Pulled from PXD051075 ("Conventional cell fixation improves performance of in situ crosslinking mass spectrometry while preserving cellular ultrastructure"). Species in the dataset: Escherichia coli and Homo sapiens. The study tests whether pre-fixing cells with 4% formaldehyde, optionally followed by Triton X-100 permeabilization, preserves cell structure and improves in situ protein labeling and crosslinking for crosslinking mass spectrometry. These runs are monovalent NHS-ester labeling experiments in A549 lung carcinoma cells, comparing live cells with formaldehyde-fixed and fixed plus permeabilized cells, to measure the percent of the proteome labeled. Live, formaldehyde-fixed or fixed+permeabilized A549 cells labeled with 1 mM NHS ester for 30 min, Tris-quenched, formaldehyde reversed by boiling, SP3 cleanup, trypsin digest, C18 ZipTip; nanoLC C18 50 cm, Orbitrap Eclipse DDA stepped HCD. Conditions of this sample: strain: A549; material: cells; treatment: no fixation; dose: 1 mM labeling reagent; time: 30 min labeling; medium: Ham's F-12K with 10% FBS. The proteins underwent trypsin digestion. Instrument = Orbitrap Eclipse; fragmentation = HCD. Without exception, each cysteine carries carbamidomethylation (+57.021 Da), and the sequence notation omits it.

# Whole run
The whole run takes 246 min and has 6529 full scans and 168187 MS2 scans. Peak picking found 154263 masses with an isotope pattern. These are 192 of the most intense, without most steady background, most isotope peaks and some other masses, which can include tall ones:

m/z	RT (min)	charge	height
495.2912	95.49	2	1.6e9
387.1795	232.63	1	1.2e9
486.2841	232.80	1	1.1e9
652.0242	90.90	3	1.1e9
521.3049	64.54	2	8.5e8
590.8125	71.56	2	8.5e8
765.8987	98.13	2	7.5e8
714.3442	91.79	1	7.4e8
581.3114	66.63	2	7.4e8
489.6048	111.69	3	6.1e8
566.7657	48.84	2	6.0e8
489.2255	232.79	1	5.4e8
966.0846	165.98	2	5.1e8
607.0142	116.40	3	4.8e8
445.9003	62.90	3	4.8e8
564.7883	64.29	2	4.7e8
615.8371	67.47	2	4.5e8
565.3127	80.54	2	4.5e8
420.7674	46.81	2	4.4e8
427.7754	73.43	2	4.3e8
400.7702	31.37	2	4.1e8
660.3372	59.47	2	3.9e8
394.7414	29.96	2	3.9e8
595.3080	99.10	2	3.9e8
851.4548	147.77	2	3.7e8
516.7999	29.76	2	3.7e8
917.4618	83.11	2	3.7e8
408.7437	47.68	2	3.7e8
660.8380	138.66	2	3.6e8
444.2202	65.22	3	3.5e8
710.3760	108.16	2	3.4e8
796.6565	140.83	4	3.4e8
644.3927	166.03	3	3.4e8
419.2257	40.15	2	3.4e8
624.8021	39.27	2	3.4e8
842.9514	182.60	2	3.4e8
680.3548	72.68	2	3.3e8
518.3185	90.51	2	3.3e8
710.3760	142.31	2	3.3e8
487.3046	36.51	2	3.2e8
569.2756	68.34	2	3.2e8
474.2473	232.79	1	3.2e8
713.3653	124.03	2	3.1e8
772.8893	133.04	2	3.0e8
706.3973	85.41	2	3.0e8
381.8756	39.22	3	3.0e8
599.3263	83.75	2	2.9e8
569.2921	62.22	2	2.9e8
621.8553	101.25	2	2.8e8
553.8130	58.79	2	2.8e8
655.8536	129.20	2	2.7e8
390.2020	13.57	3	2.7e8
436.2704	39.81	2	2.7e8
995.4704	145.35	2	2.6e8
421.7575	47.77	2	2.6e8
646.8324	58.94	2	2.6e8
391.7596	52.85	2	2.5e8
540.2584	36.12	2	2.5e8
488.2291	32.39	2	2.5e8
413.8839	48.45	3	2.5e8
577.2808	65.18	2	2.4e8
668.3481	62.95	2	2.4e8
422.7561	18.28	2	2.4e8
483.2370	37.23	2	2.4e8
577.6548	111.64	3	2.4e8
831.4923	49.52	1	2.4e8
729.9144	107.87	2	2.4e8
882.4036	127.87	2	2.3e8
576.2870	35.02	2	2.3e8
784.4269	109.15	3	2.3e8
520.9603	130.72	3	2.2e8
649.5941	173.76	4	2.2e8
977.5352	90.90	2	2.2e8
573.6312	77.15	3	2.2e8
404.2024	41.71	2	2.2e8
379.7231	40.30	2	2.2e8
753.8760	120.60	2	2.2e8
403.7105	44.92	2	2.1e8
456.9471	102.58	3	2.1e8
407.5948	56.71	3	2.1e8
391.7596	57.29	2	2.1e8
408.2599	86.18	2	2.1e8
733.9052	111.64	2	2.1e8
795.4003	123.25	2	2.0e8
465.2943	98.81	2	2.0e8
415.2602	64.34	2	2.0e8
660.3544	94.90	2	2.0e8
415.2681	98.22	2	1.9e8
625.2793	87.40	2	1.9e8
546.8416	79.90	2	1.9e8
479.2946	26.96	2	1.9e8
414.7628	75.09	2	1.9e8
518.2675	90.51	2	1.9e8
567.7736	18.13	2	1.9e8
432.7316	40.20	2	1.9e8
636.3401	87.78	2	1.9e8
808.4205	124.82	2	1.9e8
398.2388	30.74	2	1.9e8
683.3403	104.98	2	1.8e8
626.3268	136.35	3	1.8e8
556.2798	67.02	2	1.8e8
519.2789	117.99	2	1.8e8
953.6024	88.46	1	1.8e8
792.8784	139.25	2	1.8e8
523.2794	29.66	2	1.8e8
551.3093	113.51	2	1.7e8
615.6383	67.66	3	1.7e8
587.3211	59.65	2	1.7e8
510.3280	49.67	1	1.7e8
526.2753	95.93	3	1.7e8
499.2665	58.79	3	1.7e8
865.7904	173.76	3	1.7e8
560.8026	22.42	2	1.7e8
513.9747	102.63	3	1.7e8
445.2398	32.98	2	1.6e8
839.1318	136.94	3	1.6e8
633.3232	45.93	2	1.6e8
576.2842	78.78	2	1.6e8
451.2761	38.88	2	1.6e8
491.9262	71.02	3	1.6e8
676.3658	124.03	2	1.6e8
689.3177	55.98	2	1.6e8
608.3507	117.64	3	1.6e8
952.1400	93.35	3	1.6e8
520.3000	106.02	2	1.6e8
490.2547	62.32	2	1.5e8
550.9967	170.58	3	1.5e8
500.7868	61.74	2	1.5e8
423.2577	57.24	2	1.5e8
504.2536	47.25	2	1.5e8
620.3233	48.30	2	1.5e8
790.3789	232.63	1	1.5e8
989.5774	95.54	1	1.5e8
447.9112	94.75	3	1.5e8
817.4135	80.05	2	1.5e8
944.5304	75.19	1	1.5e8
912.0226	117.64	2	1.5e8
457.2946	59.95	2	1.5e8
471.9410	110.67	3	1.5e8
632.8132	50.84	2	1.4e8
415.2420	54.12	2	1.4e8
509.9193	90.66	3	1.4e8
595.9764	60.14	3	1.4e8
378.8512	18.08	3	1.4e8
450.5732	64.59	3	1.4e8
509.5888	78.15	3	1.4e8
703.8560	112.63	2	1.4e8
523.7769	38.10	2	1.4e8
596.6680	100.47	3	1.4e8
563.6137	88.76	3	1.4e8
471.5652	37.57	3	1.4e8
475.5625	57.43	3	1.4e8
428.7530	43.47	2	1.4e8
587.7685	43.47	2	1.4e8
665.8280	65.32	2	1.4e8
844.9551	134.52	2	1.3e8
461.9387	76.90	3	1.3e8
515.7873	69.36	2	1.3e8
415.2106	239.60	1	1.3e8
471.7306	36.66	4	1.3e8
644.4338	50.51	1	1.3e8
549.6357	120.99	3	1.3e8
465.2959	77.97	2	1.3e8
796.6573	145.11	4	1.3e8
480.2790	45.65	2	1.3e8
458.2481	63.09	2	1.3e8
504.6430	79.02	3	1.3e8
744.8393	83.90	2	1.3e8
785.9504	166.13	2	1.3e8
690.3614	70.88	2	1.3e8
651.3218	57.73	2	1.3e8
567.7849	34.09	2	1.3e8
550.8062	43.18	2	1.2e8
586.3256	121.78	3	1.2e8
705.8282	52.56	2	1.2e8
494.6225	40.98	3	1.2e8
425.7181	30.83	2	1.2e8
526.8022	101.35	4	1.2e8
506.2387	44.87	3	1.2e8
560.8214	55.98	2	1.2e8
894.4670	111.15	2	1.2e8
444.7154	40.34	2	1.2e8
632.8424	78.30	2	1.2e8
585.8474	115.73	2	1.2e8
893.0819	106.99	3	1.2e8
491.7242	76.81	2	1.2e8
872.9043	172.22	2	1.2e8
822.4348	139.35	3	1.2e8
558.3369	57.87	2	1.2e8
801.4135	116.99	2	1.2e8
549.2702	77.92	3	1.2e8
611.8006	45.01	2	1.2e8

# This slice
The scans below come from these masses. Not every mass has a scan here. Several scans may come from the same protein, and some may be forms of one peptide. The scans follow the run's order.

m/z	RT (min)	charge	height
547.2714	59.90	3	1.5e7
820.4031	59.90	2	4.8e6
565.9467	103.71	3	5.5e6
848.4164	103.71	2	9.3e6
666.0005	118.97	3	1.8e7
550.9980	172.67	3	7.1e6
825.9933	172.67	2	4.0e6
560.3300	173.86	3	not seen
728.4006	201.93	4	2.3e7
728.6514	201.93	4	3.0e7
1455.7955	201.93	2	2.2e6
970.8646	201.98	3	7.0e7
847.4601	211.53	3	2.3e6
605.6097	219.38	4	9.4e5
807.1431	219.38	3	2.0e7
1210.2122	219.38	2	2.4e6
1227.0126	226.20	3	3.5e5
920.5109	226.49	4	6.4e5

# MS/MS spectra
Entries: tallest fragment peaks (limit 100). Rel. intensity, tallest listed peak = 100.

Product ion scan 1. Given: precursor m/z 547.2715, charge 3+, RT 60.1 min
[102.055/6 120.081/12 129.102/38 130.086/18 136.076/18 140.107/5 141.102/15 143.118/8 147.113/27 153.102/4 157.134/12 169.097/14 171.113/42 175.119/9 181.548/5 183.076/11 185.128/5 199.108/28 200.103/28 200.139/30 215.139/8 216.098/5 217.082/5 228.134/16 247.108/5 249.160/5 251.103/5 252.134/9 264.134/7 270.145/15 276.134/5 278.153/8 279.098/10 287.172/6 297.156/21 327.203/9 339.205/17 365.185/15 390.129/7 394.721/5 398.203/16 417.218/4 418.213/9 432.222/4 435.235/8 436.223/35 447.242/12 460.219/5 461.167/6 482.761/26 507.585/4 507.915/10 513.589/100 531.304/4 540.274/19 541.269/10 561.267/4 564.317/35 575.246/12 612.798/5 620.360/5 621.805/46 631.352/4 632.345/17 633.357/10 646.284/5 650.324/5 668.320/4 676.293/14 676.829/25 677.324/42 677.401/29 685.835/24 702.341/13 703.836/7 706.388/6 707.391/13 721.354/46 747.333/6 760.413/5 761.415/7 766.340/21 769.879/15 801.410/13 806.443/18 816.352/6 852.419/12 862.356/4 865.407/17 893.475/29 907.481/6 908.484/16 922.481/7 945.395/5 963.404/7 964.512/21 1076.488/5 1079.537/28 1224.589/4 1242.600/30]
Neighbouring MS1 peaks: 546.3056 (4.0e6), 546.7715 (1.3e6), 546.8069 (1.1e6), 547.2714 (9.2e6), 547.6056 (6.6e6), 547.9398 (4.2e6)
Sequence: TPAQYDASELKASMK (very high, 99%)
Source protein: Annexin A2 (ANXA2, P07355) (or a close relative)
What each peak is: 102.055 imm E | 129.102 y1-H2O | 130.086 y1-NH3 | 136.076 imm Y | 141.102 internal-PA-CO | 147.113 y1 | 169.097 internal-PA | 171.113 a2 | 199.108 b2 | 200.103 internal-AQ | 200.139 internal-KA | 217.082 internal-SE | 251.103 internal-YD-CO | 252.134 b3-H2O | 270.145 b3 | 278.153 y2 | 279.098 internal-YD | 287.172 internal-KAS | 297.156 internal-PAQ | 339.205 y6^2 | 365.185 y3 | 394.721 y7-H2O^2 | 398.203 b4 | 418.213 y4-H2O | 436.223 y4 | 447.242 y8^2 | 460.219 internal-PAQY | 482.761 y9^2 | 513.589 y14^3 | 540.274 y10^2 | 541.269 prec-H2O^3 | 561.267 b5 | 564.317 y5 | 575.246 internal-PAQYD | 612.798 y11-H2O^2 | 621.805 y11^2 | 646.284 internal-PAQYDA | 676.293 b6 | 676.829 y12-H2O^2 | 677.324 y12-NH3^2 | 677.401 y6 | 685.835 y12^2 | 721.354 y13^2 | 747.333 b7 | 769.879 y14^2 | 806.443 y7 | 816.352 b8-H2O | 893.475 y8 | 945.395 b9-H2O | 963.404 b9 | 964.512 y9 | 1076.488 b10 | 1079.537 y10 | 1224.589 y11-H2O | 1242.600 y11

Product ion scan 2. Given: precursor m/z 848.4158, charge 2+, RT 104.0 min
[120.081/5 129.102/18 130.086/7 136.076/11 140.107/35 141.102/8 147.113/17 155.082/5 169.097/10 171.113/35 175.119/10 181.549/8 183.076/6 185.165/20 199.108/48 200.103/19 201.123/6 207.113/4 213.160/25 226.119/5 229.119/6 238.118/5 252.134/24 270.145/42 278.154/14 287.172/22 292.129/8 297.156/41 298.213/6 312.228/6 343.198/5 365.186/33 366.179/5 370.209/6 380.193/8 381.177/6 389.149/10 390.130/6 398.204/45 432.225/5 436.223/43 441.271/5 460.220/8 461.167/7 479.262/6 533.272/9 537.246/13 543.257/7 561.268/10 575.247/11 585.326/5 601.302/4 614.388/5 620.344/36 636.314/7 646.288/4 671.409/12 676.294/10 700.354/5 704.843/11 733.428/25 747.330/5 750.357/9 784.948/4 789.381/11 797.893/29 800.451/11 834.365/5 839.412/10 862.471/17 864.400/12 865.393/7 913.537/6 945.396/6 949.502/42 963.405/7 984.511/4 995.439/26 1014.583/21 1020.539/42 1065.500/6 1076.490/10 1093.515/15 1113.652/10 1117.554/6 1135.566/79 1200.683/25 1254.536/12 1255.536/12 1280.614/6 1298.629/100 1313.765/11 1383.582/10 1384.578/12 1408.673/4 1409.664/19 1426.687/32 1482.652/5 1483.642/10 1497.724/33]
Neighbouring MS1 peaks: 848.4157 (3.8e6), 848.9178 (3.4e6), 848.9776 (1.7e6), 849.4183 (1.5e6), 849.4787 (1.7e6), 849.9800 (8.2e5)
Relative to scan 1, the neutral mass is about 56.02 Da heavier. The peaks in common include that scan's b6, b7, b9, b10, y1, y2, y3 and y4. Shifted by that mass: scan 1's y5 to 620.344, y6 to 733.428, y7 to 862.471, y8 to 949.502, y9 to 1020.539.
Sequence: TPAQYDASELK[Propionyl]ASMK (high, 90%)
Source protein: Annexin A2 (ANXA2, P07355) (or a close relative)
What each peak is: 129.102 y1-H2O | 130.086 y1-NH3 | 136.076 imm Y | 141.102 internal-PA-CO | 147.113 y1 | 169.097 internal-PA | 171.113 a2 | 199.108 b2 | 200.103 internal-AQ | 252.134 b3-H2O | 270.145 b3 | 278.154 y2 | 292.129 internal-QY | 297.156 internal-PAQ | 298.213 internal-LK[Propionyl] | 343.198 internal-K[Propionyl]AS | 365.186 y3 | 370.209 a4 | 380.193 b4-H2O | 381.177 b4-NH3 | 398.204 b4 | 436.223 y4 | 460.220 internal-PAQY | 533.272 a5 | 543.257 b5-H2O | 561.268 b5 | 575.247 internal-PAQYD | 620.344 y5 | 646.288 internal-PAQYDA | 676.294 b6 | 704.843 y12-H2O^2 | 733.428 y6 | 747.330 b7 | 789.381 y14-NH3^2 | 797.893 y14^2 | 834.365 b8 | 839.412 prec-H2O^2 | 862.471 y7 | 945.396 b9-H2O | 949.502 y8 | 963.405 b9 | 1020.539 y9 | 1076.490 b10 | 1117.554 y10-H2O | 1135.566 y10 | 1280.614 y11-H2O | 1298.629 y11 | 1408.673 y12-H2O | 1409.664 y12-NH3 | 1426.687 y12 | 1497.724 y13

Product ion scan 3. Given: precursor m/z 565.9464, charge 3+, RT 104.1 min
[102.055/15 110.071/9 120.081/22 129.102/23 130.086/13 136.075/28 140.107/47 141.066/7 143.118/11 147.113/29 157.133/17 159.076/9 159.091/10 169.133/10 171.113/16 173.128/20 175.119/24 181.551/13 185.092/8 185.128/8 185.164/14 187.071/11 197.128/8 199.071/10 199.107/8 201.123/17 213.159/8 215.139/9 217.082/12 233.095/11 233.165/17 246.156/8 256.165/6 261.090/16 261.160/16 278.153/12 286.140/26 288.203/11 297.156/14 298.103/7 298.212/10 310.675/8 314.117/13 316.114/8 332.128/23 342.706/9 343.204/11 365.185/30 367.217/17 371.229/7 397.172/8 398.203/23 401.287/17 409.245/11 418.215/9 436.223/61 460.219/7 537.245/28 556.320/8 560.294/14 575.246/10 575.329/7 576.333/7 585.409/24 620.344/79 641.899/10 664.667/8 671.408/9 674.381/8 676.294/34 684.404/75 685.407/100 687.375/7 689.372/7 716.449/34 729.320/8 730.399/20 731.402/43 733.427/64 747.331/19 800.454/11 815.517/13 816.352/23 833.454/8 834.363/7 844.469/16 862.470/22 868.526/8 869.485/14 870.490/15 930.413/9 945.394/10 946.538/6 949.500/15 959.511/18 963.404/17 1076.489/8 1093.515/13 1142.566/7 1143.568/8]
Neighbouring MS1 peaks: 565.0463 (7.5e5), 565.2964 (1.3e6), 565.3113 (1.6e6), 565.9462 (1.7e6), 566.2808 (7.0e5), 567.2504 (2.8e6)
The same neutral mass as scan 2, at another charge and at about the same time. Recurring here: scan 2's y1, y2, y3, y4, y5, y6, y7 and y8.
Sequence: TPAQYDASELK[Propionyl]ASMK (high, 90%)
Source protein: Annexin A2 (ANXA2, P07355) (or a close relative)
What each peak is: 102.055 imm E | 129.102 y1-H2O | 130.086 y1-NH3 | 136.075 imm Y | 147.113 y1 | 171.113 a2 | 199.107 b2 | 278.153 y2 | 297.156 internal-PAQ | 310.675 y5^2 | 365.185 y3 | 367.217 y6^2 | 398.203 b4 | 418.215 y4-H2O | 436.223 y4 | 460.219 internal-PAQY | 575.246 internal-PAQYD | 620.344 y5 | 676.294 b6 | 729.320 b7-H2O | 733.427 y6 | 747.331 b7 | 816.352 b8-H2O | 834.363 b8 | 862.470 y7 | 945.394 b9-H2O | 949.500 y8 | 963.404 b9 | 1076.489 b10

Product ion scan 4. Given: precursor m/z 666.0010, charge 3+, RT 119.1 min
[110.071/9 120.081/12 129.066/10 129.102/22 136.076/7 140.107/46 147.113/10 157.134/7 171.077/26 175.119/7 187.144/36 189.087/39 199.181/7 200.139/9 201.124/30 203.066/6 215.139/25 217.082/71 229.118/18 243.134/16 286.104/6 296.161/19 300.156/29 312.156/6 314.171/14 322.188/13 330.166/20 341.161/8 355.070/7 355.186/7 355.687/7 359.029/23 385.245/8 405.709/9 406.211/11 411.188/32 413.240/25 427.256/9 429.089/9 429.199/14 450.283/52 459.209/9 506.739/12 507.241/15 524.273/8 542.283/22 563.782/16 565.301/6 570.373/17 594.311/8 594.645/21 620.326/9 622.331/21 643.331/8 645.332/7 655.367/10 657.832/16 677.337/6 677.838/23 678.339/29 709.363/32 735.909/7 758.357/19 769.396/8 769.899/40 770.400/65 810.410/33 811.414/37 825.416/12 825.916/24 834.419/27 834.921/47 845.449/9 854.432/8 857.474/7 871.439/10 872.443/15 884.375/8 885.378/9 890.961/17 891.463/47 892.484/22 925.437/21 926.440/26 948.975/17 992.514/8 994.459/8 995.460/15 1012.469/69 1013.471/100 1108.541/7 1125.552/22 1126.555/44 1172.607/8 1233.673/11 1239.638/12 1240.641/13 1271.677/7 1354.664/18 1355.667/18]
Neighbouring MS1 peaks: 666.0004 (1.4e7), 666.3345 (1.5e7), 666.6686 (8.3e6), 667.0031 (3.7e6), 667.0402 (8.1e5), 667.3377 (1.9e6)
Sequence: TDLEK[Propionyl]DIISDTSGDFRK (high, 90%)
Source protein: Annexin A2 (ANXA2, P07355) (or a close relative)
What each peak is: 120.081 imm F | 129.102 y1-H2O | 147.113 y1 | 189.087 a2 | 217.082 b2 | 312.156 b3-H2O | 330.166 b3 | 355.186 y6^2 | 405.709 y7^2 | 411.188 internal-EK[Propionyl]D-H2O | 413.240 internal-K[Propionyl]DI | 427.256 internal-LEK[Propionyl] | 429.199 internal-EK[Propionyl]D | 450.283 y3 | 459.209 b4 | 506.739 y9^2 | 542.283 internal-DLEK[Propionyl] | 622.331 y5 | 643.331 b5 | 677.337 y12^2 | 709.363 y6 | 758.357 b6 | 769.396 y13^2 | 810.410 y7 | 871.439 b7 | 925.437 y8 | 994.459 y9-H2O | 1012.469 y9 | 1125.552 y10

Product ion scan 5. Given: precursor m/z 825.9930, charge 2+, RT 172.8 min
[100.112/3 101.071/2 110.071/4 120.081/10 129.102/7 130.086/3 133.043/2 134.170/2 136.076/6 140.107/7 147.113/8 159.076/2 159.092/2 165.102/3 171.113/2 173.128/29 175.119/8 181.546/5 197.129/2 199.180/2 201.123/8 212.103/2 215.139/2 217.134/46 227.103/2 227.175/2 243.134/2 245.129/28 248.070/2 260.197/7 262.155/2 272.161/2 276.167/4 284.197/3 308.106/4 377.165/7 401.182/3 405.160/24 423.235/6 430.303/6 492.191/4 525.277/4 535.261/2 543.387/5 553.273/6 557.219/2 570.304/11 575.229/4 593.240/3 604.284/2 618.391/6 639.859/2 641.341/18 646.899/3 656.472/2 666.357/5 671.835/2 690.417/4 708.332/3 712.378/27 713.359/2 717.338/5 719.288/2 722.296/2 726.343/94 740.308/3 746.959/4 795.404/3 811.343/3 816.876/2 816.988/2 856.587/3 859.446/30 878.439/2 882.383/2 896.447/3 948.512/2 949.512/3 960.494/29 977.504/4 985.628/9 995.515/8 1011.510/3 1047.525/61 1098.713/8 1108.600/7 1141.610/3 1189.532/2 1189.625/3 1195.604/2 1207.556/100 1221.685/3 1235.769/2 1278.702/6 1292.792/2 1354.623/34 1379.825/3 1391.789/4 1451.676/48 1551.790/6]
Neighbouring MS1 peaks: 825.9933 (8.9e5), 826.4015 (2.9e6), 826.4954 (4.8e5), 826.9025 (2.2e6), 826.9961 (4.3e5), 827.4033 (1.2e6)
Sequence: SALSGHLETVILGLLK (very high, 99%)
Source protein: Annexin A2 (ANXA2, P07355) (or a close relative)
What each peak is: 110.071 imm H | 129.102 y1-H2O | 130.086 y1-NH3 | 147.113 y1 | 159.076 b2 | 260.197 y2 | 272.161 b3 | 430.303 y4 | 525.277 a6 | 535.261 b6-H2O | 543.387 y5 | 553.273 b6 | 618.391 y11^2 | 639.859 b13^2 | 646.899 y12^2 | 656.472 y6 | 666.357 b7 | 690.417 y13^2 | 746.959 y14^2 | 795.404 b8 | 816.988 prec-H2O^2 | 856.587 y8 | 878.439 b9-H2O | 896.447 b9 | 977.504 b10-H2O | 985.628 y9 | 995.515 b10 | 1098.713 y10 | 1108.600 b11 | 1221.685 b12 | 1235.769 y11 | 1278.702 b13 | 1292.792 y12 | 1379.825 y13 | 1391.789 b14
Probable second peptide in the scan: TVPFCSTFAAFFTR (2+, m/z 826.40): 175.119 y1 | 201.123 b2 | 276.167 y2 | 423.235 y3 | 570.304 y4 | 641.341 y5 | 712.378 y6 | 859.446 y7 | 960.494 y8 | 1047.525 y9 | 1207.556 y10 | 1354.623 y11 | 1451.676 y12

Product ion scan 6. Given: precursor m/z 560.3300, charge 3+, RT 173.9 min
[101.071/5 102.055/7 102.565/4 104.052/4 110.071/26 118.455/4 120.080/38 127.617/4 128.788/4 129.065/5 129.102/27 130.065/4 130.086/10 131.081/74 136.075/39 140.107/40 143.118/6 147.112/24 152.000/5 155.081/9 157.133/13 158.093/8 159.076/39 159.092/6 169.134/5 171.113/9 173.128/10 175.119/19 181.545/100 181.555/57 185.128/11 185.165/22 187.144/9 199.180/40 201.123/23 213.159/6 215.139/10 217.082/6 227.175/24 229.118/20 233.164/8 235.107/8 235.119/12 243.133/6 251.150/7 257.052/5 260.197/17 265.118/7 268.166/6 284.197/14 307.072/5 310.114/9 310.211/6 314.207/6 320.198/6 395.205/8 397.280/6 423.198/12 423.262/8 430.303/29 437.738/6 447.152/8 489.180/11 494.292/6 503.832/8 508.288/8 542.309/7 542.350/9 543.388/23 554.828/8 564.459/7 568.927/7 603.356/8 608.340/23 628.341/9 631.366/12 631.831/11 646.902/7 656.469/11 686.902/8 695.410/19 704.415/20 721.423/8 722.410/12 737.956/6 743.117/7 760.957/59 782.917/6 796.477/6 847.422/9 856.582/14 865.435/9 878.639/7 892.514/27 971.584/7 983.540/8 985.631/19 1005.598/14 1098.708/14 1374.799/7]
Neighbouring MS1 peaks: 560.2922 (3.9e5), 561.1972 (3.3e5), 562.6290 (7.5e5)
Compared with scan 5, the neutral mass is about 28.00 Da heavier. Recurring here: scan 5's y2, y4, y5, y6, y8, y9, y10 and y12^2. Moved by the same mass, divided by the ion's charge: scan 5's y13^2 to 704.415, y14^2 to 760.957.
Sequence: SALS[Formyl]GHLETVILGLLK (high, 90%)
Source protein: Annexin A2 (ANXA2, P07355) (or a close relative)
What each peak is: 102.055 imm E | 110.071 imm H | 129.102 y1-H2O | 130.086 y1-NH3 | 131.081 a2 | 147.112 y1 | 159.076 b2 | 187.144 y3^2 | 260.197 y2 | 284.197 internal-ILG | 310.114 internal-S[Formyl]GH | 314.207 internal-TVI | 397.280 internal-ILGL | 423.198 internal-LS[Formyl]GH | 430.303 y4 | 543.388 y5 | 646.902 y12^2 | 656.469 y6 | 695.410 y13-H2O^2 | 704.415 y13^2 | 760.957 y14^2 | 796.477 y15^2 | 856.582 y8 | 985.631 y9 | 1098.708 y10

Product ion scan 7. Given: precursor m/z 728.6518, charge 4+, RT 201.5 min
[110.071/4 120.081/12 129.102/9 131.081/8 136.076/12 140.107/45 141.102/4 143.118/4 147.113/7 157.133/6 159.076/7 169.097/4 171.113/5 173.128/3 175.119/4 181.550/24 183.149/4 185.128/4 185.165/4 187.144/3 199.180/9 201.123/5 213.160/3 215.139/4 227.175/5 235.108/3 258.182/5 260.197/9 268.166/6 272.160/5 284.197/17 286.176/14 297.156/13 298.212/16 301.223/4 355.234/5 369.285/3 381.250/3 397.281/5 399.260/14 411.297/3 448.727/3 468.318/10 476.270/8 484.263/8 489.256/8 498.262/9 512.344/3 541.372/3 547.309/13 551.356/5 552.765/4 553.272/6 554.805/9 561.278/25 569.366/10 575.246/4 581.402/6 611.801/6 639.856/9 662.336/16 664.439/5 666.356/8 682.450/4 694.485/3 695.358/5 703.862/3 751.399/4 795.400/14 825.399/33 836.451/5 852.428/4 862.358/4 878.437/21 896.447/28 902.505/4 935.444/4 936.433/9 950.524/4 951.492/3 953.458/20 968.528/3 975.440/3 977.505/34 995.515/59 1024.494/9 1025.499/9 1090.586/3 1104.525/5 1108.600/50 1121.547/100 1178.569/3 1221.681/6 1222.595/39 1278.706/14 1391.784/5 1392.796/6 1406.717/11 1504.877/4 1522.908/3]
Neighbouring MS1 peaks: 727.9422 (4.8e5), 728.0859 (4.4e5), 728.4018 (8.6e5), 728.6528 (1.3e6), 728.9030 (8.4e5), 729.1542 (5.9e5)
Sequence: SALSGHLETVILGLLK[Propionyl]TPAQYDASELK isolated at M+1 (high, 90%)
Source protein: Annexin A2 (ANXA2, P07355) (or a close relative)
What each peak is: 110.071 imm H | 129.102 y1-H2O | 131.081 a2 | 136.076 imm Y | 141.102 internal-PA-CO | 143.118 internal-LG-CO | 147.113 y1 | 157.133 internal-AL-CO | 159.076 b2 | 169.097 internal-PA | 171.113 internal-LG | 173.128 internal-LS-CO | 185.128 internal-AL | 185.165 internal-VI-CO | 199.180 internal-IL-CO | 201.123 internal-LS | 213.160 internal-VI | 227.175 internal-IL | 258.182 internal-K[Propionyl]T-CO | 260.197 y2 | 268.166 internal-K[Propionyl]T-H2O | 272.160 b3 | 284.197 internal-ILG | 286.176 internal-K[Propionyl]T | 297.156 internal-PAQ | 298.212 internal-LK[Propionyl] | 381.250 internal-LK[Propionyl]T-H2O | 397.281 internal-ILGL | 399.260 internal-LK[Propionyl]T | 411.297 internal-LLK[Propionyl] | 448.727 b9^2 | 468.318 internal-GLLK[Propionyl] | 476.270 y4 | 489.256 b10-H2O^2 | 498.262 b10^2 | 512.344 internal-LLK[Propionyl]T | 547.309 y5 | 552.765 y10-NH3^2 | 553.272 b6 | 554.805 b11^2 | 561.278 y10^2 | 575.246 internal-PAQYD | 611.801 y11^2 | 639.856 b13^2 | 662.336 y6 | 666.356 b7 | 703.862 y12^2 | 751.399 y13-H2O^2 | 795.400 b8 | 825.399 y7 | 836.451 y15-H2O^2 | 878.437 b9-H2O | 896.447 b9 | 935.444 y8-H2O | 936.433 y8-NH3 | 953.458 y8 | 977.505 b10-H2O | 995.515 b10 | 1024.494 y9 | 1025.499 y9 iso1 | 1090.586 b11-H2O | 1104.525 y10-NH3 | 1108.600 b11 | 1121.547 y10 | 1221.681 b12 | 1222.595 y11 | 1278.706 b13 | 1391.784 b14 | 1392.796 b14 iso1 | 1406.717 y12 | 1504.877 b15

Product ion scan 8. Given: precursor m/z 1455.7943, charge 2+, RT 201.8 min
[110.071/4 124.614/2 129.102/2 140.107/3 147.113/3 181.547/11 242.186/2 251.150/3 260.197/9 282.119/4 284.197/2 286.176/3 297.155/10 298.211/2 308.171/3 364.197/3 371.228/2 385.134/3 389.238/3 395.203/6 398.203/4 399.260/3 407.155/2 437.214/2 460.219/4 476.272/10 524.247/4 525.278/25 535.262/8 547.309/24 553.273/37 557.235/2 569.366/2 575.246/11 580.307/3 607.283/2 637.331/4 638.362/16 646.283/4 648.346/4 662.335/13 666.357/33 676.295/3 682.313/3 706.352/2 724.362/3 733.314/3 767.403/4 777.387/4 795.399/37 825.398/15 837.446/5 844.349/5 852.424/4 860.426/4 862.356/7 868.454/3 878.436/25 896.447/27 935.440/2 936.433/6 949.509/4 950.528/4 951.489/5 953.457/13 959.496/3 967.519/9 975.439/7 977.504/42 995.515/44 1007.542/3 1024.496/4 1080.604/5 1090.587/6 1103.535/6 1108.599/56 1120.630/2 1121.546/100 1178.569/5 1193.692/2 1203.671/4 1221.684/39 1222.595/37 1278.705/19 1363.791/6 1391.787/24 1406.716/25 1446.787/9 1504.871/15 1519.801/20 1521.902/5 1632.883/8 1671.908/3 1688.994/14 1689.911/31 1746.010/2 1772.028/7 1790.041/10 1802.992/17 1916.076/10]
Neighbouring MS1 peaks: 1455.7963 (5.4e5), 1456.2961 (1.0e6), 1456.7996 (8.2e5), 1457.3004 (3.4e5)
Relative to scan 5, the neutral mass is about 1259.60 Da heavier. Recurring here: scan 5's b9, b10, b11, b12, b13, b14, y1 and y2. Moved by the same mass: that scan's y4 to 1689.911 (y15 here), y5 to 1802.992 (y16 here), y6 to 1916.076 (y17 here).
Sequence: SALSGHLETVILGLLK[Propionyl]TPAQYDASELK (high, 90%)
Source protein: Annexin A2 (ANXA2, P07355) (or a close relative)
What each peak is: 110.071 imm H | 129.102 y1-H2O | 147.113 y1 | 242.186 y2-H2O | 251.150 internal-HL | 260.197 y2 | 282.119 internal-SGH | 284.197 internal-ILG | 286.176 internal-K[Propionyl]T | 297.155 internal-PAQ | 298.211 internal-LK[Propionyl] | 308.171 internal-GHL | 371.228 y3-H2O | 389.238 y3 | 395.203 internal-LSGH | 398.203 b5-H2O | 399.260 internal-LK[Propionyl]T | 407.155 internal-QYD | 437.214 internal-GHLE | 460.219 internal-PAQY | 476.272 y4 | 525.278 a6 | 535.262 b6-H2O | 547.309 y5 | 553.273 b6 | 575.246 internal-PAQYD | 638.362 a7 | 646.283 internal-PAQYDA | 648.346 b7-H2O | 662.335 y6 | 666.357 b7 | 767.403 a8 | 777.387 b8-H2O | 795.399 b8 | 825.398 y7 | 868.454 a9 | 878.436 b9-H2O | 896.447 b9 | 935.440 y8-H2O | 936.433 y8-NH3 | 953.457 y8 | 967.519 a10 | 977.504 b10-H2O | 995.515 b10 | 1024.496 y9 | 1080.604 a11 | 1090.587 b11-H2O | 1103.535 y10-H2O | 1108.599 b11 | 1121.546 y10 | 1193.692 a12 | 1203.671 b12-H2O | 1221.684 b12 | 1222.595 y11 | 1278.705 b13 | 1363.791 a14 | 1391.787 b14 | 1406.716 y12 | 1446.787 prec-H2O^2 | 1504.871 b15 | 1519.801 y13 | 1632.883 y14 | 1671.908 y15-H2O | 1688.994 b16 | 1689.911 y15 | 1772.028 b17-H2O | 1790.041 b17 | 1802.992 y16 | 1916.076 y17

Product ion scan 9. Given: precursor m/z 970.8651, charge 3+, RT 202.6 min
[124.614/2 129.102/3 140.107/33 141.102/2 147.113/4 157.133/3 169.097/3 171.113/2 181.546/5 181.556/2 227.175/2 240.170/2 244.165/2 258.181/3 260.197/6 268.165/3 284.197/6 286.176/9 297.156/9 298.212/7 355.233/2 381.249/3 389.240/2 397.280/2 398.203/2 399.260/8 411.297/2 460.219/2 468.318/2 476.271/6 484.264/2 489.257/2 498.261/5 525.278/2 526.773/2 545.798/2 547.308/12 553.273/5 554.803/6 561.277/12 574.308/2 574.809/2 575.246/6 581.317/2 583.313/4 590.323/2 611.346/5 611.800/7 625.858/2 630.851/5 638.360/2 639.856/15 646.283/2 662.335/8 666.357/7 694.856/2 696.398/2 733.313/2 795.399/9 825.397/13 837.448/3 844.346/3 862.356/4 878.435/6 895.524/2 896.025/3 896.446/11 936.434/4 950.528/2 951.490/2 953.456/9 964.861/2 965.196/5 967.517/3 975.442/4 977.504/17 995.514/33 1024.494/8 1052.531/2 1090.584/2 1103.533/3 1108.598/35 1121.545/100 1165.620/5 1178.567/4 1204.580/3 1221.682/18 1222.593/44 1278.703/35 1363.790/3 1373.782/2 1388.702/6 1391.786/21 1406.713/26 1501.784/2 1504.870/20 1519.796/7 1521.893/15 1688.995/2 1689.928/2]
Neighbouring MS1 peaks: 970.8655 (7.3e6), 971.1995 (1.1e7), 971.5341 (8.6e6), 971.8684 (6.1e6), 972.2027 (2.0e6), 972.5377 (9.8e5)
The same neutral mass as scan 8, in a different charge state. The peaks in common include that scan's y6, y7, y8, y9, y10, y11, y12 and y13.
Sequence: SALSGHLETVILGLLK[Propionyl]TPAQYDASELK (high, 90%)
Source protein: Annexin A2 (ANXA2, P07355) (or a close relative)
What each peak is: 129.102 y1-H2O | 141.102 internal-PA-CO | 147.113 y1 | 169.097 internal-PA | 171.113 internal-LG | 227.175 internal-IL | 244.165 a3 | 258.181 internal-K[Propionyl]T-CO | 260.197 y2 | 268.165 internal-K[Propionyl]T-H2O | 284.197 internal-ILG | 286.176 internal-K[Propionyl]T | 297.156 internal-PAQ | 298.212 internal-LK[Propionyl] | 381.249 internal-LK[Propionyl]T-H2O | 389.240 y3 | 397.280 internal-ILGL | 398.203 b8^2 | 399.260 internal-LK[Propionyl]T | 411.297 internal-LLK[Propionyl] | 460.219 internal-PAQY | 468.318 internal-GLLK[Propionyl] | 476.271 y4 | 489.257 b10-H2O^2 | 498.261 b10^2 | 525.278 a6 | 545.798 b11-H2O^2 | 547.308 y5 | 553.273 b6 | 554.803 b11^2 | 561.277 y10^2 | 575.246 internal-PAQYD | 611.346 b12^2 | 611.800 y11^2 | 630.851 b13-H2O^2 | 638.360 a7 | 639.856 b13^2 | 646.283 internal-PAQYDA | 662.335 y6 | 666.357 b7 | 694.856 y12-H2O^2 | 696.398 b14^2 | 795.399 b8 | 825.397 y7 | 878.435 b9-H2O | 895.524 b17^2 | 896.025 b17^2 iso1 | 896.446 b9 | 936.434 y8-NH3 | 953.456 y8 | 964.861 prec-H2O^3 | 965.196 prec-NH3^3 | 967.517 a10 | 977.504 b10-H2O | 995.514 b10 | 1024.494 y9 | 1090.584 b11-H2O | 1103.533 y10-H2O | 1108.598 b11 | 1121.545 y10 | 1204.580 y11-H2O | 1221.682 b12 | 1222.593 y11 | 1278.703 b13 | 1363.790 a14 | 1373.782 b14-H2O | 1388.702 y12-H2O | 1391.786 b14 | 1406.713 y12 | 1501.784 y13-H2O | 1504.870 b15 | 1519.796 y13 | 1688.995 b16

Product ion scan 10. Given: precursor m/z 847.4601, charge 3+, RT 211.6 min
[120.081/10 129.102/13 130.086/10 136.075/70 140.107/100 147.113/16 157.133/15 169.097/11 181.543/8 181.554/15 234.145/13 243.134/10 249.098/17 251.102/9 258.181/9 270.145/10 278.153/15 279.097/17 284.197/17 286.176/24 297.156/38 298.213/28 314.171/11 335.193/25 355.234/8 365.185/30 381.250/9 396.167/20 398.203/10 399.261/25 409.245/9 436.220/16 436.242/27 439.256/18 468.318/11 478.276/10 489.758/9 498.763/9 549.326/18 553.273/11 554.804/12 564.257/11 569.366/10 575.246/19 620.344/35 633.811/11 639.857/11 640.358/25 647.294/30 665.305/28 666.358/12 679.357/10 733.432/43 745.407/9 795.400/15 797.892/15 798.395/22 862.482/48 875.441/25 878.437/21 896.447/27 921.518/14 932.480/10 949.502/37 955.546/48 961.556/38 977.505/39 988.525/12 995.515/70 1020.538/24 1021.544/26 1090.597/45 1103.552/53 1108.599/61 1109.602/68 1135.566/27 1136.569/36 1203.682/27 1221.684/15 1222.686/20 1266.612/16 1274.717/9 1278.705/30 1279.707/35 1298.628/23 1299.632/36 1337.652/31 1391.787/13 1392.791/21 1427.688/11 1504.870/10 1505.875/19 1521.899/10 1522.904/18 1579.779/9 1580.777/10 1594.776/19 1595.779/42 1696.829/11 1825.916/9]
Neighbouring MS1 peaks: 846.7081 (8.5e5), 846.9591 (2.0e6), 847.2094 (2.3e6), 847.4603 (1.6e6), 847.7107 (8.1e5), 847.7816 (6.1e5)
Sequence: SALSGHLETVILGLLK[Propionyl]TPAQYDAS (low, 40%)
Source protein: Annexin A2 (ANXA2, P07355) (or a close relative), if the peptide is right
What each peak is: 136.075 imm Y | 270.145 internal-TPA | 284.197 internal-ILG | 297.156 internal-PAQ | 381.250 internal-LK[Propionyl]T-H2O | 398.203 b8^2 | 399.261 internal-LK[Propionyl]T | 468.318 internal-GLLK[Propionyl] | 553.273 b6 | 554.804 b11^2 | 575.246 internal-PAQYD | 639.857 b13^2 | 666.358 b7 | 795.400 b8 | 878.437 b9-H2O | 896.447 b9 | 977.505 b10-H2O | 995.515 b10 | 1090.597 b11-H2O | 1108.599 b11 | 1109.602 b11 iso1 | 1203.682 b12-H2O | 1221.684 b12 | 1222.686 b12 iso1 | 1278.705 b13 | 1279.707 b13 iso1 | 1391.787 b14 | 1392.791 b14 iso1 | 1504.870 b15

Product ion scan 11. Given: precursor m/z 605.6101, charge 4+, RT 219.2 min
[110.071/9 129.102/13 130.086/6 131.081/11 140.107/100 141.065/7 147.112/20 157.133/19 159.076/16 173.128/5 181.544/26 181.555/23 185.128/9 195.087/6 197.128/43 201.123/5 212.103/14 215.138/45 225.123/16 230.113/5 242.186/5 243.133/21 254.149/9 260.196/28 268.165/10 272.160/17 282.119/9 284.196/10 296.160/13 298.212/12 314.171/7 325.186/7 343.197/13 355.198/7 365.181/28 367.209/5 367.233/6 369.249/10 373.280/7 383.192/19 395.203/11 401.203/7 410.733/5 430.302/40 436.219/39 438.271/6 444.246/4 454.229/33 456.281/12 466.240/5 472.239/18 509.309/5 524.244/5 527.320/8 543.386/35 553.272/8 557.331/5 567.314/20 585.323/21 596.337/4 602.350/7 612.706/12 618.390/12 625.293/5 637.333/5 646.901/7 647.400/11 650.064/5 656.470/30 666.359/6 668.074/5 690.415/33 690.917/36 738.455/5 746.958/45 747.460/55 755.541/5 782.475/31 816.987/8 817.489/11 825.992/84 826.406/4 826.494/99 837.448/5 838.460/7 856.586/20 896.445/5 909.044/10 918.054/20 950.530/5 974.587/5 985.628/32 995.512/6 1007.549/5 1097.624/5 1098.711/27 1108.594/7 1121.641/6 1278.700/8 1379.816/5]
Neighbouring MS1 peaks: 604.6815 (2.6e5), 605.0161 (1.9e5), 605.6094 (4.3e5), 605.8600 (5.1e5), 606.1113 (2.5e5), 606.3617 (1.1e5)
Compared with scan 5, the neutral mass is about 768.44 Da heavier. Shared peaks include scan 5's y8, y9, y10, y11^2, y12^2, y13, y13^2 and y14^2.
Sequence: ELASALK[Propionyl]SALSGHLETVILGLLK (high, 90%)
Source protein: Annexin A2 (ANXA2, P07355) (or a close relative)
What each peak is: 110.071 imm H | 129.102 y1-H2O | 130.086 y1-NH3 | 131.081 internal-AS-CO | 141.065 internal-AS-H2O | 147.112 y1 | 157.133 internal-LA-CO | 159.076 internal-AS | 173.128 internal-LS-CO | 185.128 internal-LA | 195.087 internal-GH | 201.123 internal-LS | 212.103 internal-ASA-H2O | 215.138 a2 | 225.123 b2-H2O | 230.113 internal-ASA | 242.186 y2-H2O | 243.133 b2 | 254.149 internal-K[Propionyl]S-H2O | 260.196 y2 | 272.160 internal-K[Propionyl]S | 282.119 internal-SGH | 284.196 internal-ILG | 296.160 b3-H2O | 298.212 internal-LK[Propionyl] | 314.171 b3 | 325.186 internal-K[Propionyl]SA-H2O | 343.197 internal-K[Propionyl]SA | 369.249 internal-ALK[Propionyl] | 373.280 y3 | 383.192 b4-H2O | 395.203 internal-LSGH | 401.203 b4 | 430.302 y4 | 444.246 a5 | 454.229 b5-H2O | 456.281 internal-SALK[Propionyl] | 472.239 b5 | 527.320 y20^4 | 543.386 y5 | 557.331 a6 | 567.314 b6-H2O | 585.323 b6 | 618.390 y11^2 | 646.901 y12^2 | 650.064 y18^3 | 656.470 y6 | 690.415 y13^2 | 690.917 y13^2 iso1 | 746.958 y14^2 | 747.460 y14^2 iso1 | 755.541 y7 | 782.475 y15^2 | 816.987 y16-H2O^2 | 817.489 y16-H2O^2 iso1 | 825.992 y16^2 | 826.494 y16^2 iso1 | 838.460 b8-H2O | 856.586 y8 | 909.044 y17-H2O^2 | 918.054 y17^2 | 974.587 y18^2 | 985.628 y9 | 1098.711 y10 | 1379.816 y13

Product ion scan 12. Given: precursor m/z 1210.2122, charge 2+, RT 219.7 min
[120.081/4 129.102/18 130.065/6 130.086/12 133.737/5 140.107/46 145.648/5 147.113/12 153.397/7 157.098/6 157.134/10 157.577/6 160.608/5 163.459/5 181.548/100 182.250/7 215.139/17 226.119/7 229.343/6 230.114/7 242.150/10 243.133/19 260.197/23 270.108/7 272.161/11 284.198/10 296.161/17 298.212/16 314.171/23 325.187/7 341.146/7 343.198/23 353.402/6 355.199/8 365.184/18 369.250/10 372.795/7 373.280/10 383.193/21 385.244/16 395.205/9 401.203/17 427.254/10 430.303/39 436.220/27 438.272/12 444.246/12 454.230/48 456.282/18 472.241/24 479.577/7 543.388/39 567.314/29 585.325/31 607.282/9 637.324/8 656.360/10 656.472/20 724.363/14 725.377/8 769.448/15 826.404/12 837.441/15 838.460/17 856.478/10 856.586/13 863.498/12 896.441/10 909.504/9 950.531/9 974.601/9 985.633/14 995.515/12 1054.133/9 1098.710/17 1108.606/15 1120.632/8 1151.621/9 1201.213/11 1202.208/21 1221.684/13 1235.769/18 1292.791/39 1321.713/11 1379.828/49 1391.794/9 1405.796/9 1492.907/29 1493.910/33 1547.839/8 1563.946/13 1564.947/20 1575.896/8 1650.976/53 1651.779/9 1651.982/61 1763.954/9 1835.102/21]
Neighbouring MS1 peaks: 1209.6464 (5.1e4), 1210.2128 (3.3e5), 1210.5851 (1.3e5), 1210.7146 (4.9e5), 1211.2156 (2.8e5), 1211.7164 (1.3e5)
Same neutral mass as scan 11, in a different charge state and at about the same time. Recurring here: that scan's y4, y5, y6, y8, y9, y10, y13 and y18^2.
Sequence: ELASALK[Propionyl]SALSGHLETVILGLLK (high, 90%)
Source protein: Annexin A2 (ANXA2, P07355) (or a close relative)
What each peak is: 129.102 y1-H2O | 130.086 y1-NH3 | 147.113 y1 | 215.139 a2 | 230.114 internal-ASA | 243.133 b2 | 260.197 y2 | 272.161 internal-K[Propionyl]S | 284.198 internal-ILG | 296.161 b3-H2O | 298.212 internal-LK[Propionyl] | 314.171 b3 | 325.187 internal-K[Propionyl]SA-H2O | 343.198 internal-K[Propionyl]SA | 369.250 internal-ALK[Propionyl] | 373.280 y3 | 383.193 b4-H2O | 385.244 internal-LK[Propionyl]S | 395.205 internal-LSGH | 401.203 b4 | 430.303 y4 | 444.246 a5 | 454.230 b5-H2O | 456.282 internal-SALK[Propionyl] | 472.241 b5 | 543.388 y5 | 567.314 b6-H2O | 585.325 b6 | 656.472 y6 | 769.448 b7 | 838.460 b8-H2O | 856.478 b8 | 856.586 y8 | 909.504 b9-H2O | 974.601 y18^2 | 985.633 y9 | 1098.710 y10 | 1201.213 prec-H2O^2 | 1235.769 y11 | 1292.791 y12 | 1321.713 b13 | 1379.828 y13 | 1492.907 y14 | 1493.910 y14 iso1 | 1563.946 y15 | 1564.947 y15 iso1 | 1650.976 y16 | 1651.982 y16 iso1 | 1763.954 b17 | 1835.102 y17

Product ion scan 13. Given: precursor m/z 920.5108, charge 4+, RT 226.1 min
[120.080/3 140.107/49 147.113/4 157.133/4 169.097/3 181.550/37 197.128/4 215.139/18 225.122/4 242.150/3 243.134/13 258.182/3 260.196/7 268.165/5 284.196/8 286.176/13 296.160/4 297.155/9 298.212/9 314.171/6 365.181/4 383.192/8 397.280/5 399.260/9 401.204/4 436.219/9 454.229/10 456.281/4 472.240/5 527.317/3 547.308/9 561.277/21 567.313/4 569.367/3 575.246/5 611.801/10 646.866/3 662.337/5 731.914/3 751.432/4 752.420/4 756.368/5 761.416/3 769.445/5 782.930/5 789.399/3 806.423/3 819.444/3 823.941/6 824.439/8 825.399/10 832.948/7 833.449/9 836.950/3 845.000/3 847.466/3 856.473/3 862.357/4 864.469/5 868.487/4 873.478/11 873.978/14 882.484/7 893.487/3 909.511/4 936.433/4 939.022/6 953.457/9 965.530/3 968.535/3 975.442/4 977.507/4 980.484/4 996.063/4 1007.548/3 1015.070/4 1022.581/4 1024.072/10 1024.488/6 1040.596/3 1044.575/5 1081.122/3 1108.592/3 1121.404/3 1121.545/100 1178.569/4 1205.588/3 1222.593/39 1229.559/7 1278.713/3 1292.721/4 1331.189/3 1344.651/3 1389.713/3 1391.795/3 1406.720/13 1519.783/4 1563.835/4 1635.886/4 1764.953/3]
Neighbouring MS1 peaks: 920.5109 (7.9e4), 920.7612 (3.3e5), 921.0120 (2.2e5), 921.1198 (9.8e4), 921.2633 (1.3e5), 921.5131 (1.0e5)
Against scan 8, this peptide measures about 768.44 Da heavier. The peaks in common include scan 8's y5, y6, y7, y8, y9, y10, y11 and y12. Shifted by that mass: that scan's b8 to 1563.835 (b15 here).
Sequence: ELASALK[Propionyl]SALSGHLETVILGLLK[Propionyl]TPAQYDASELK (high, 90%)
Source protein: Annexin A2 (ANXA2, P07355) (or a close relative)
What each peak is: 147.113 y1 | 169.097 internal-PA | 215.139 a2 | 225.122 b2-H2O | 243.134 b2 | 260.196 y2 | 284.196 internal-ILG | 286.176 a3 | 296.160 b3-H2O | 297.155 internal-PAQ | 298.212 internal-LK[Propionyl] | 314.171 b3 | 383.192 b4-H2O | 397.280 internal-ILGL | 399.260 internal-LK[Propionyl]T | 401.204 b4 | 454.229 b5-H2O | 456.281 internal-SALK[Propionyl] | 472.240 b5 | 547.308 y5 | 561.277 y10^2 | 567.313 b6-H2O | 575.246 internal-PAQYD | 611.801 y11^2 | 662.337 y6 | 751.432 b7-H2O | 752.420 b7-NH3 | 769.445 b7 | 823.941 b16-H2O^2 | 824.439 b16-NH3^2 | 825.399 y7 | 832.948 b16^2 | 833.449 b16^2 iso1 | 836.950 y15-NH3^2 | 856.473 b8 | 873.478 b17-H2O^2 | 873.978 b17-H2O^2 iso1 | 882.484 b17^2 | 893.487 y16-NH3^2 | 936.433 y8-NH3 | 939.022 b18^2 | 953.457 y8 | 1015.070 b20-H2O^2 | 1022.581 b10-H2O | 1024.072 b20^2 | 1024.488 y9 | 1040.596 b10 | 1121.545 y10 | 1222.593 y11 | 1406.720 y12 | 1563.835 b15

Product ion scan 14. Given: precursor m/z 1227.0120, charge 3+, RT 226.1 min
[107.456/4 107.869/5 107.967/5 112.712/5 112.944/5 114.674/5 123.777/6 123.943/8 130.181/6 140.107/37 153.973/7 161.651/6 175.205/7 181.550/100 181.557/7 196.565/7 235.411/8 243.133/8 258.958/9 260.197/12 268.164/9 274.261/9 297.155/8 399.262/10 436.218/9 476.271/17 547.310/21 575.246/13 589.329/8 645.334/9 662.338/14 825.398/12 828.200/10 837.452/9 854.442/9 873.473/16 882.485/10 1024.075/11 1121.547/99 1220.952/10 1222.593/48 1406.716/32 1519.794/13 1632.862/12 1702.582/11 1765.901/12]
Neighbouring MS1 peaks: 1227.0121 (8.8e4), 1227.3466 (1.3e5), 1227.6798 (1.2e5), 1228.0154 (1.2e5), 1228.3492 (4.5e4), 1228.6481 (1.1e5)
Sequence: ELASALK[Propionyl]SALSGHLETVILGLLK[Propionyl]TPAQYDASELK (very low, 35%)
Source protein: Annexin A2 (ANXA2, P07355) (or a close relative), if the peptide is right
What each peak is: 243.133 b2 | 260.197 y2 | 297.155 internal-PAQ | 399.262 internal-LK[Propionyl]T | 476.271 y4 | 547.310 y5 | 575.246 internal-PAQYD | 662.338 y6 | 825.398 y7 | 873.473 b17-H2O^2 | 882.485 b17^2 | 1024.075 b20^2 | 1121.547 y10 | 1222.593 y11 | 1406.716 y12 | 1519.794 y13

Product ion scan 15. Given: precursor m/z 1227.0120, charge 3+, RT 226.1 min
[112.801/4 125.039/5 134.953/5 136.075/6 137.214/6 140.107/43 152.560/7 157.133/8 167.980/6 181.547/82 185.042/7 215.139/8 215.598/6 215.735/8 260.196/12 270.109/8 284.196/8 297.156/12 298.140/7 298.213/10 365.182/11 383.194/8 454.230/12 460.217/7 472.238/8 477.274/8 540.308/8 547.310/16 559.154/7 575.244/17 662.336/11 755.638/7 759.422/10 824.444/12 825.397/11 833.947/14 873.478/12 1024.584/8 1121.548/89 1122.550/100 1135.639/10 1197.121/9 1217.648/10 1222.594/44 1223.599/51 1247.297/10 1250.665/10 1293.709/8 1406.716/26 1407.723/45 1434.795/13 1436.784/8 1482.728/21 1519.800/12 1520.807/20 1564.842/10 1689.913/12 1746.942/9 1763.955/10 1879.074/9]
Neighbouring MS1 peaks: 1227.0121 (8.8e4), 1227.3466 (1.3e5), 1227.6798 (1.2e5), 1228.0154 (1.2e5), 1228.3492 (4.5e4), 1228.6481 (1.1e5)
Sequence: ELASALK[Propionyl]SALSGHLETVILGLLK[Propionyl]TPAQYDASELK (very low, 30%)
Source protein: Annexin A2 (ANXA2, P07355) (or a close relative), if the peptide is right
What each peak is: 136.075 imm Y | 215.139 a2 | 260.196 y2 | 284.196 internal-ILG | 297.156 internal-PAQ | 383.194 b4-H2O | 454.230 b5-H2O | 460.217 internal-PAQY | 472.238 b5 | 547.310 y5 | 575.244 internal-PAQYD | 662.336 y6 | 825.397 y7 | 873.478 b17-H2O^2 | 1121.548 y10 | 1122.550 y10 iso1 | 1222.594 y11 | 1223.599 y11 iso1 | 1406.716 y12 | 1407.723 y12 iso1 | 1434.795 b14 | 1519.800 y13 | 1520.807 y13 iso1 | 1689.913 y15 | 1746.942 b17-NH3 | 1763.955 b17

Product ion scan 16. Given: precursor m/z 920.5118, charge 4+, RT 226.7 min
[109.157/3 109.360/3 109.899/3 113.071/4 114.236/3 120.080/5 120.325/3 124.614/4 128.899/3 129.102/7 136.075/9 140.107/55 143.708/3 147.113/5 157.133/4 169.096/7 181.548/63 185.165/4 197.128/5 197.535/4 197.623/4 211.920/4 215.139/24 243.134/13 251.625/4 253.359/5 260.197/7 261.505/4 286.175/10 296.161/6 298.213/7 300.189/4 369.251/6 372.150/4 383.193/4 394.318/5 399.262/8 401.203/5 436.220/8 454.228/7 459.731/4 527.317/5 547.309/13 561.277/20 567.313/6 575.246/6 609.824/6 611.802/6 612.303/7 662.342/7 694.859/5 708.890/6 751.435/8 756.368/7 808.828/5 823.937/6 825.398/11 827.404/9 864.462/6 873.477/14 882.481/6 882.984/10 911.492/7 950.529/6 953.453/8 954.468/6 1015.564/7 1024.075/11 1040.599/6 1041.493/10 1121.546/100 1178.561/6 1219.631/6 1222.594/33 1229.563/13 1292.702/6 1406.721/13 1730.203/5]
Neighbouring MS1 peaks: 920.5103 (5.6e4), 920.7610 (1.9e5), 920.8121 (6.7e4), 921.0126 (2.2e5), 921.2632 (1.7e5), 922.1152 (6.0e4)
Sequence: ELASALK[Propionyl]SALSGHLETVILGLLK[Propionyl]TPAQYDASELK (low, 40%)
Source protein: Annexin A2 (ANXA2, P07355) (or a close relative), if the peptide is right
What each peak is: 129.102 y1-H2O | 136.075 imm Y | 147.113 y1 | 169.096 internal-PA | 215.139 a2 | 243.134 b2 | 260.197 y2 | 286.175 a3 | 296.161 b3-H2O | 298.213 internal-LK[Propionyl] | 369.251 internal-ALK[Propionyl] | 383.193 b4-H2O | 399.262 internal-LK[Propionyl]T | 401.203 b4 | 454.228 b5-H2O | 547.309 y5 | 561.277 y10^2 | 567.313 b6-H2O | 575.246 internal-PAQYD | 611.802 y11^2 | 612.303 y11^2 iso1 | 694.859 y12-H2O^2 | 708.890 b14-H2O^2 | 751.435 b7-H2O | 823.937 b16-H2O^2 | 825.398 y7 | 873.477 b17-H2O^2 | 882.481 b17^2 | 882.984 b17^2 iso1 | 953.453 y8 | 1015.564 b20-NH3^2 | 1024.075 b20^2 | 1040.599 b10 | 1121.546 y10 | 1222.594 y11 | 1406.721 y12

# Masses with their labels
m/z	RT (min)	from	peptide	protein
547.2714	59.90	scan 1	TPAQYDASELKASMK	ANXA2 (or a close relative)
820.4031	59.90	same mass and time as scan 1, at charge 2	TPAQYDASELKASMK	ANXA2 (or a close relative)
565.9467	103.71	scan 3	TPAQYDASELK[Propionyl]ASMK	ANXA2 (or a close relative)
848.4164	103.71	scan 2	TPAQYDASELK[Propionyl]ASMK	ANXA2 (or a close relative)
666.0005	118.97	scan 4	TDLEK[Propionyl]DIISDTSGDFRK	ANXA2 (or a close relative)
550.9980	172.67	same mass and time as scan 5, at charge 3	SALSGHLETVILGLLK	ANXA2 (or a close relative)
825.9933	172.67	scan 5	SALSGHLETVILGLLK	ANXA2 (or a close relative)
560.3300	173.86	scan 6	SALS[Formyl]GHLETVILGLLK	ANXA2 (or a close relative)
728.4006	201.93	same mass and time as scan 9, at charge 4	SALSGHLETVILGLLK[Propionyl]TPAQYDASELK	ANXA2 (or a close relative)
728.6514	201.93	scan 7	SALSGHLETVILGLLK[Propionyl]TPAQYDASELK isolated at M+1	ANXA2 (or a close relative)
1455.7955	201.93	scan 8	SALSGHLETVILGLLK[Propionyl]TPAQYDASELK	ANXA2 (or a close relative)
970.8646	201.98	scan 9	SALSGHLETVILGLLK[Propionyl]TPAQYDASELK	ANXA2 (or a close relative)
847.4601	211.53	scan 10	SALSGHLETVILGLLK[Propionyl]TPAQYDAS (only a guess)	ANXA2 (or a close relative), if the peptide is right
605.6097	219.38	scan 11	ELASALK[Propionyl]SALSGHLETVILGLLK	ANXA2 (or a close relative)
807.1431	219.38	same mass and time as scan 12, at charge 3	ELASALK[Propionyl]SALSGHLETVILGLLK	ANXA2 (or a close relative)
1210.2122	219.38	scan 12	ELASALK[Propionyl]SALSGHLETVILGLLK	ANXA2 (or a close relative)
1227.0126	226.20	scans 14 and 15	ELASALK[Propionyl]SALSGHLETVILGLLK[Propionyl]TPAQYDASELK (only a guess)	ANXA2 (or a close relative), if the peptide is right
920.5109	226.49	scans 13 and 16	ELASALK[Propionyl]SALSGHLETVILGLLK[Propionyl]TPAQYDASELK	ANXA2 (or a close relative)

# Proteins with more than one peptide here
- Scans 1, 2, 3, 4, 5, 6, 7, 8, 9, 11, 12 and 13: 6 peptides of Annexin A2 (ANXA2, P07355). These scans cover residues 82-119 and 153-169 of its 339 residues. Each could also come from a close relative. Scans 10, 14, 15 and 16 may belong here too.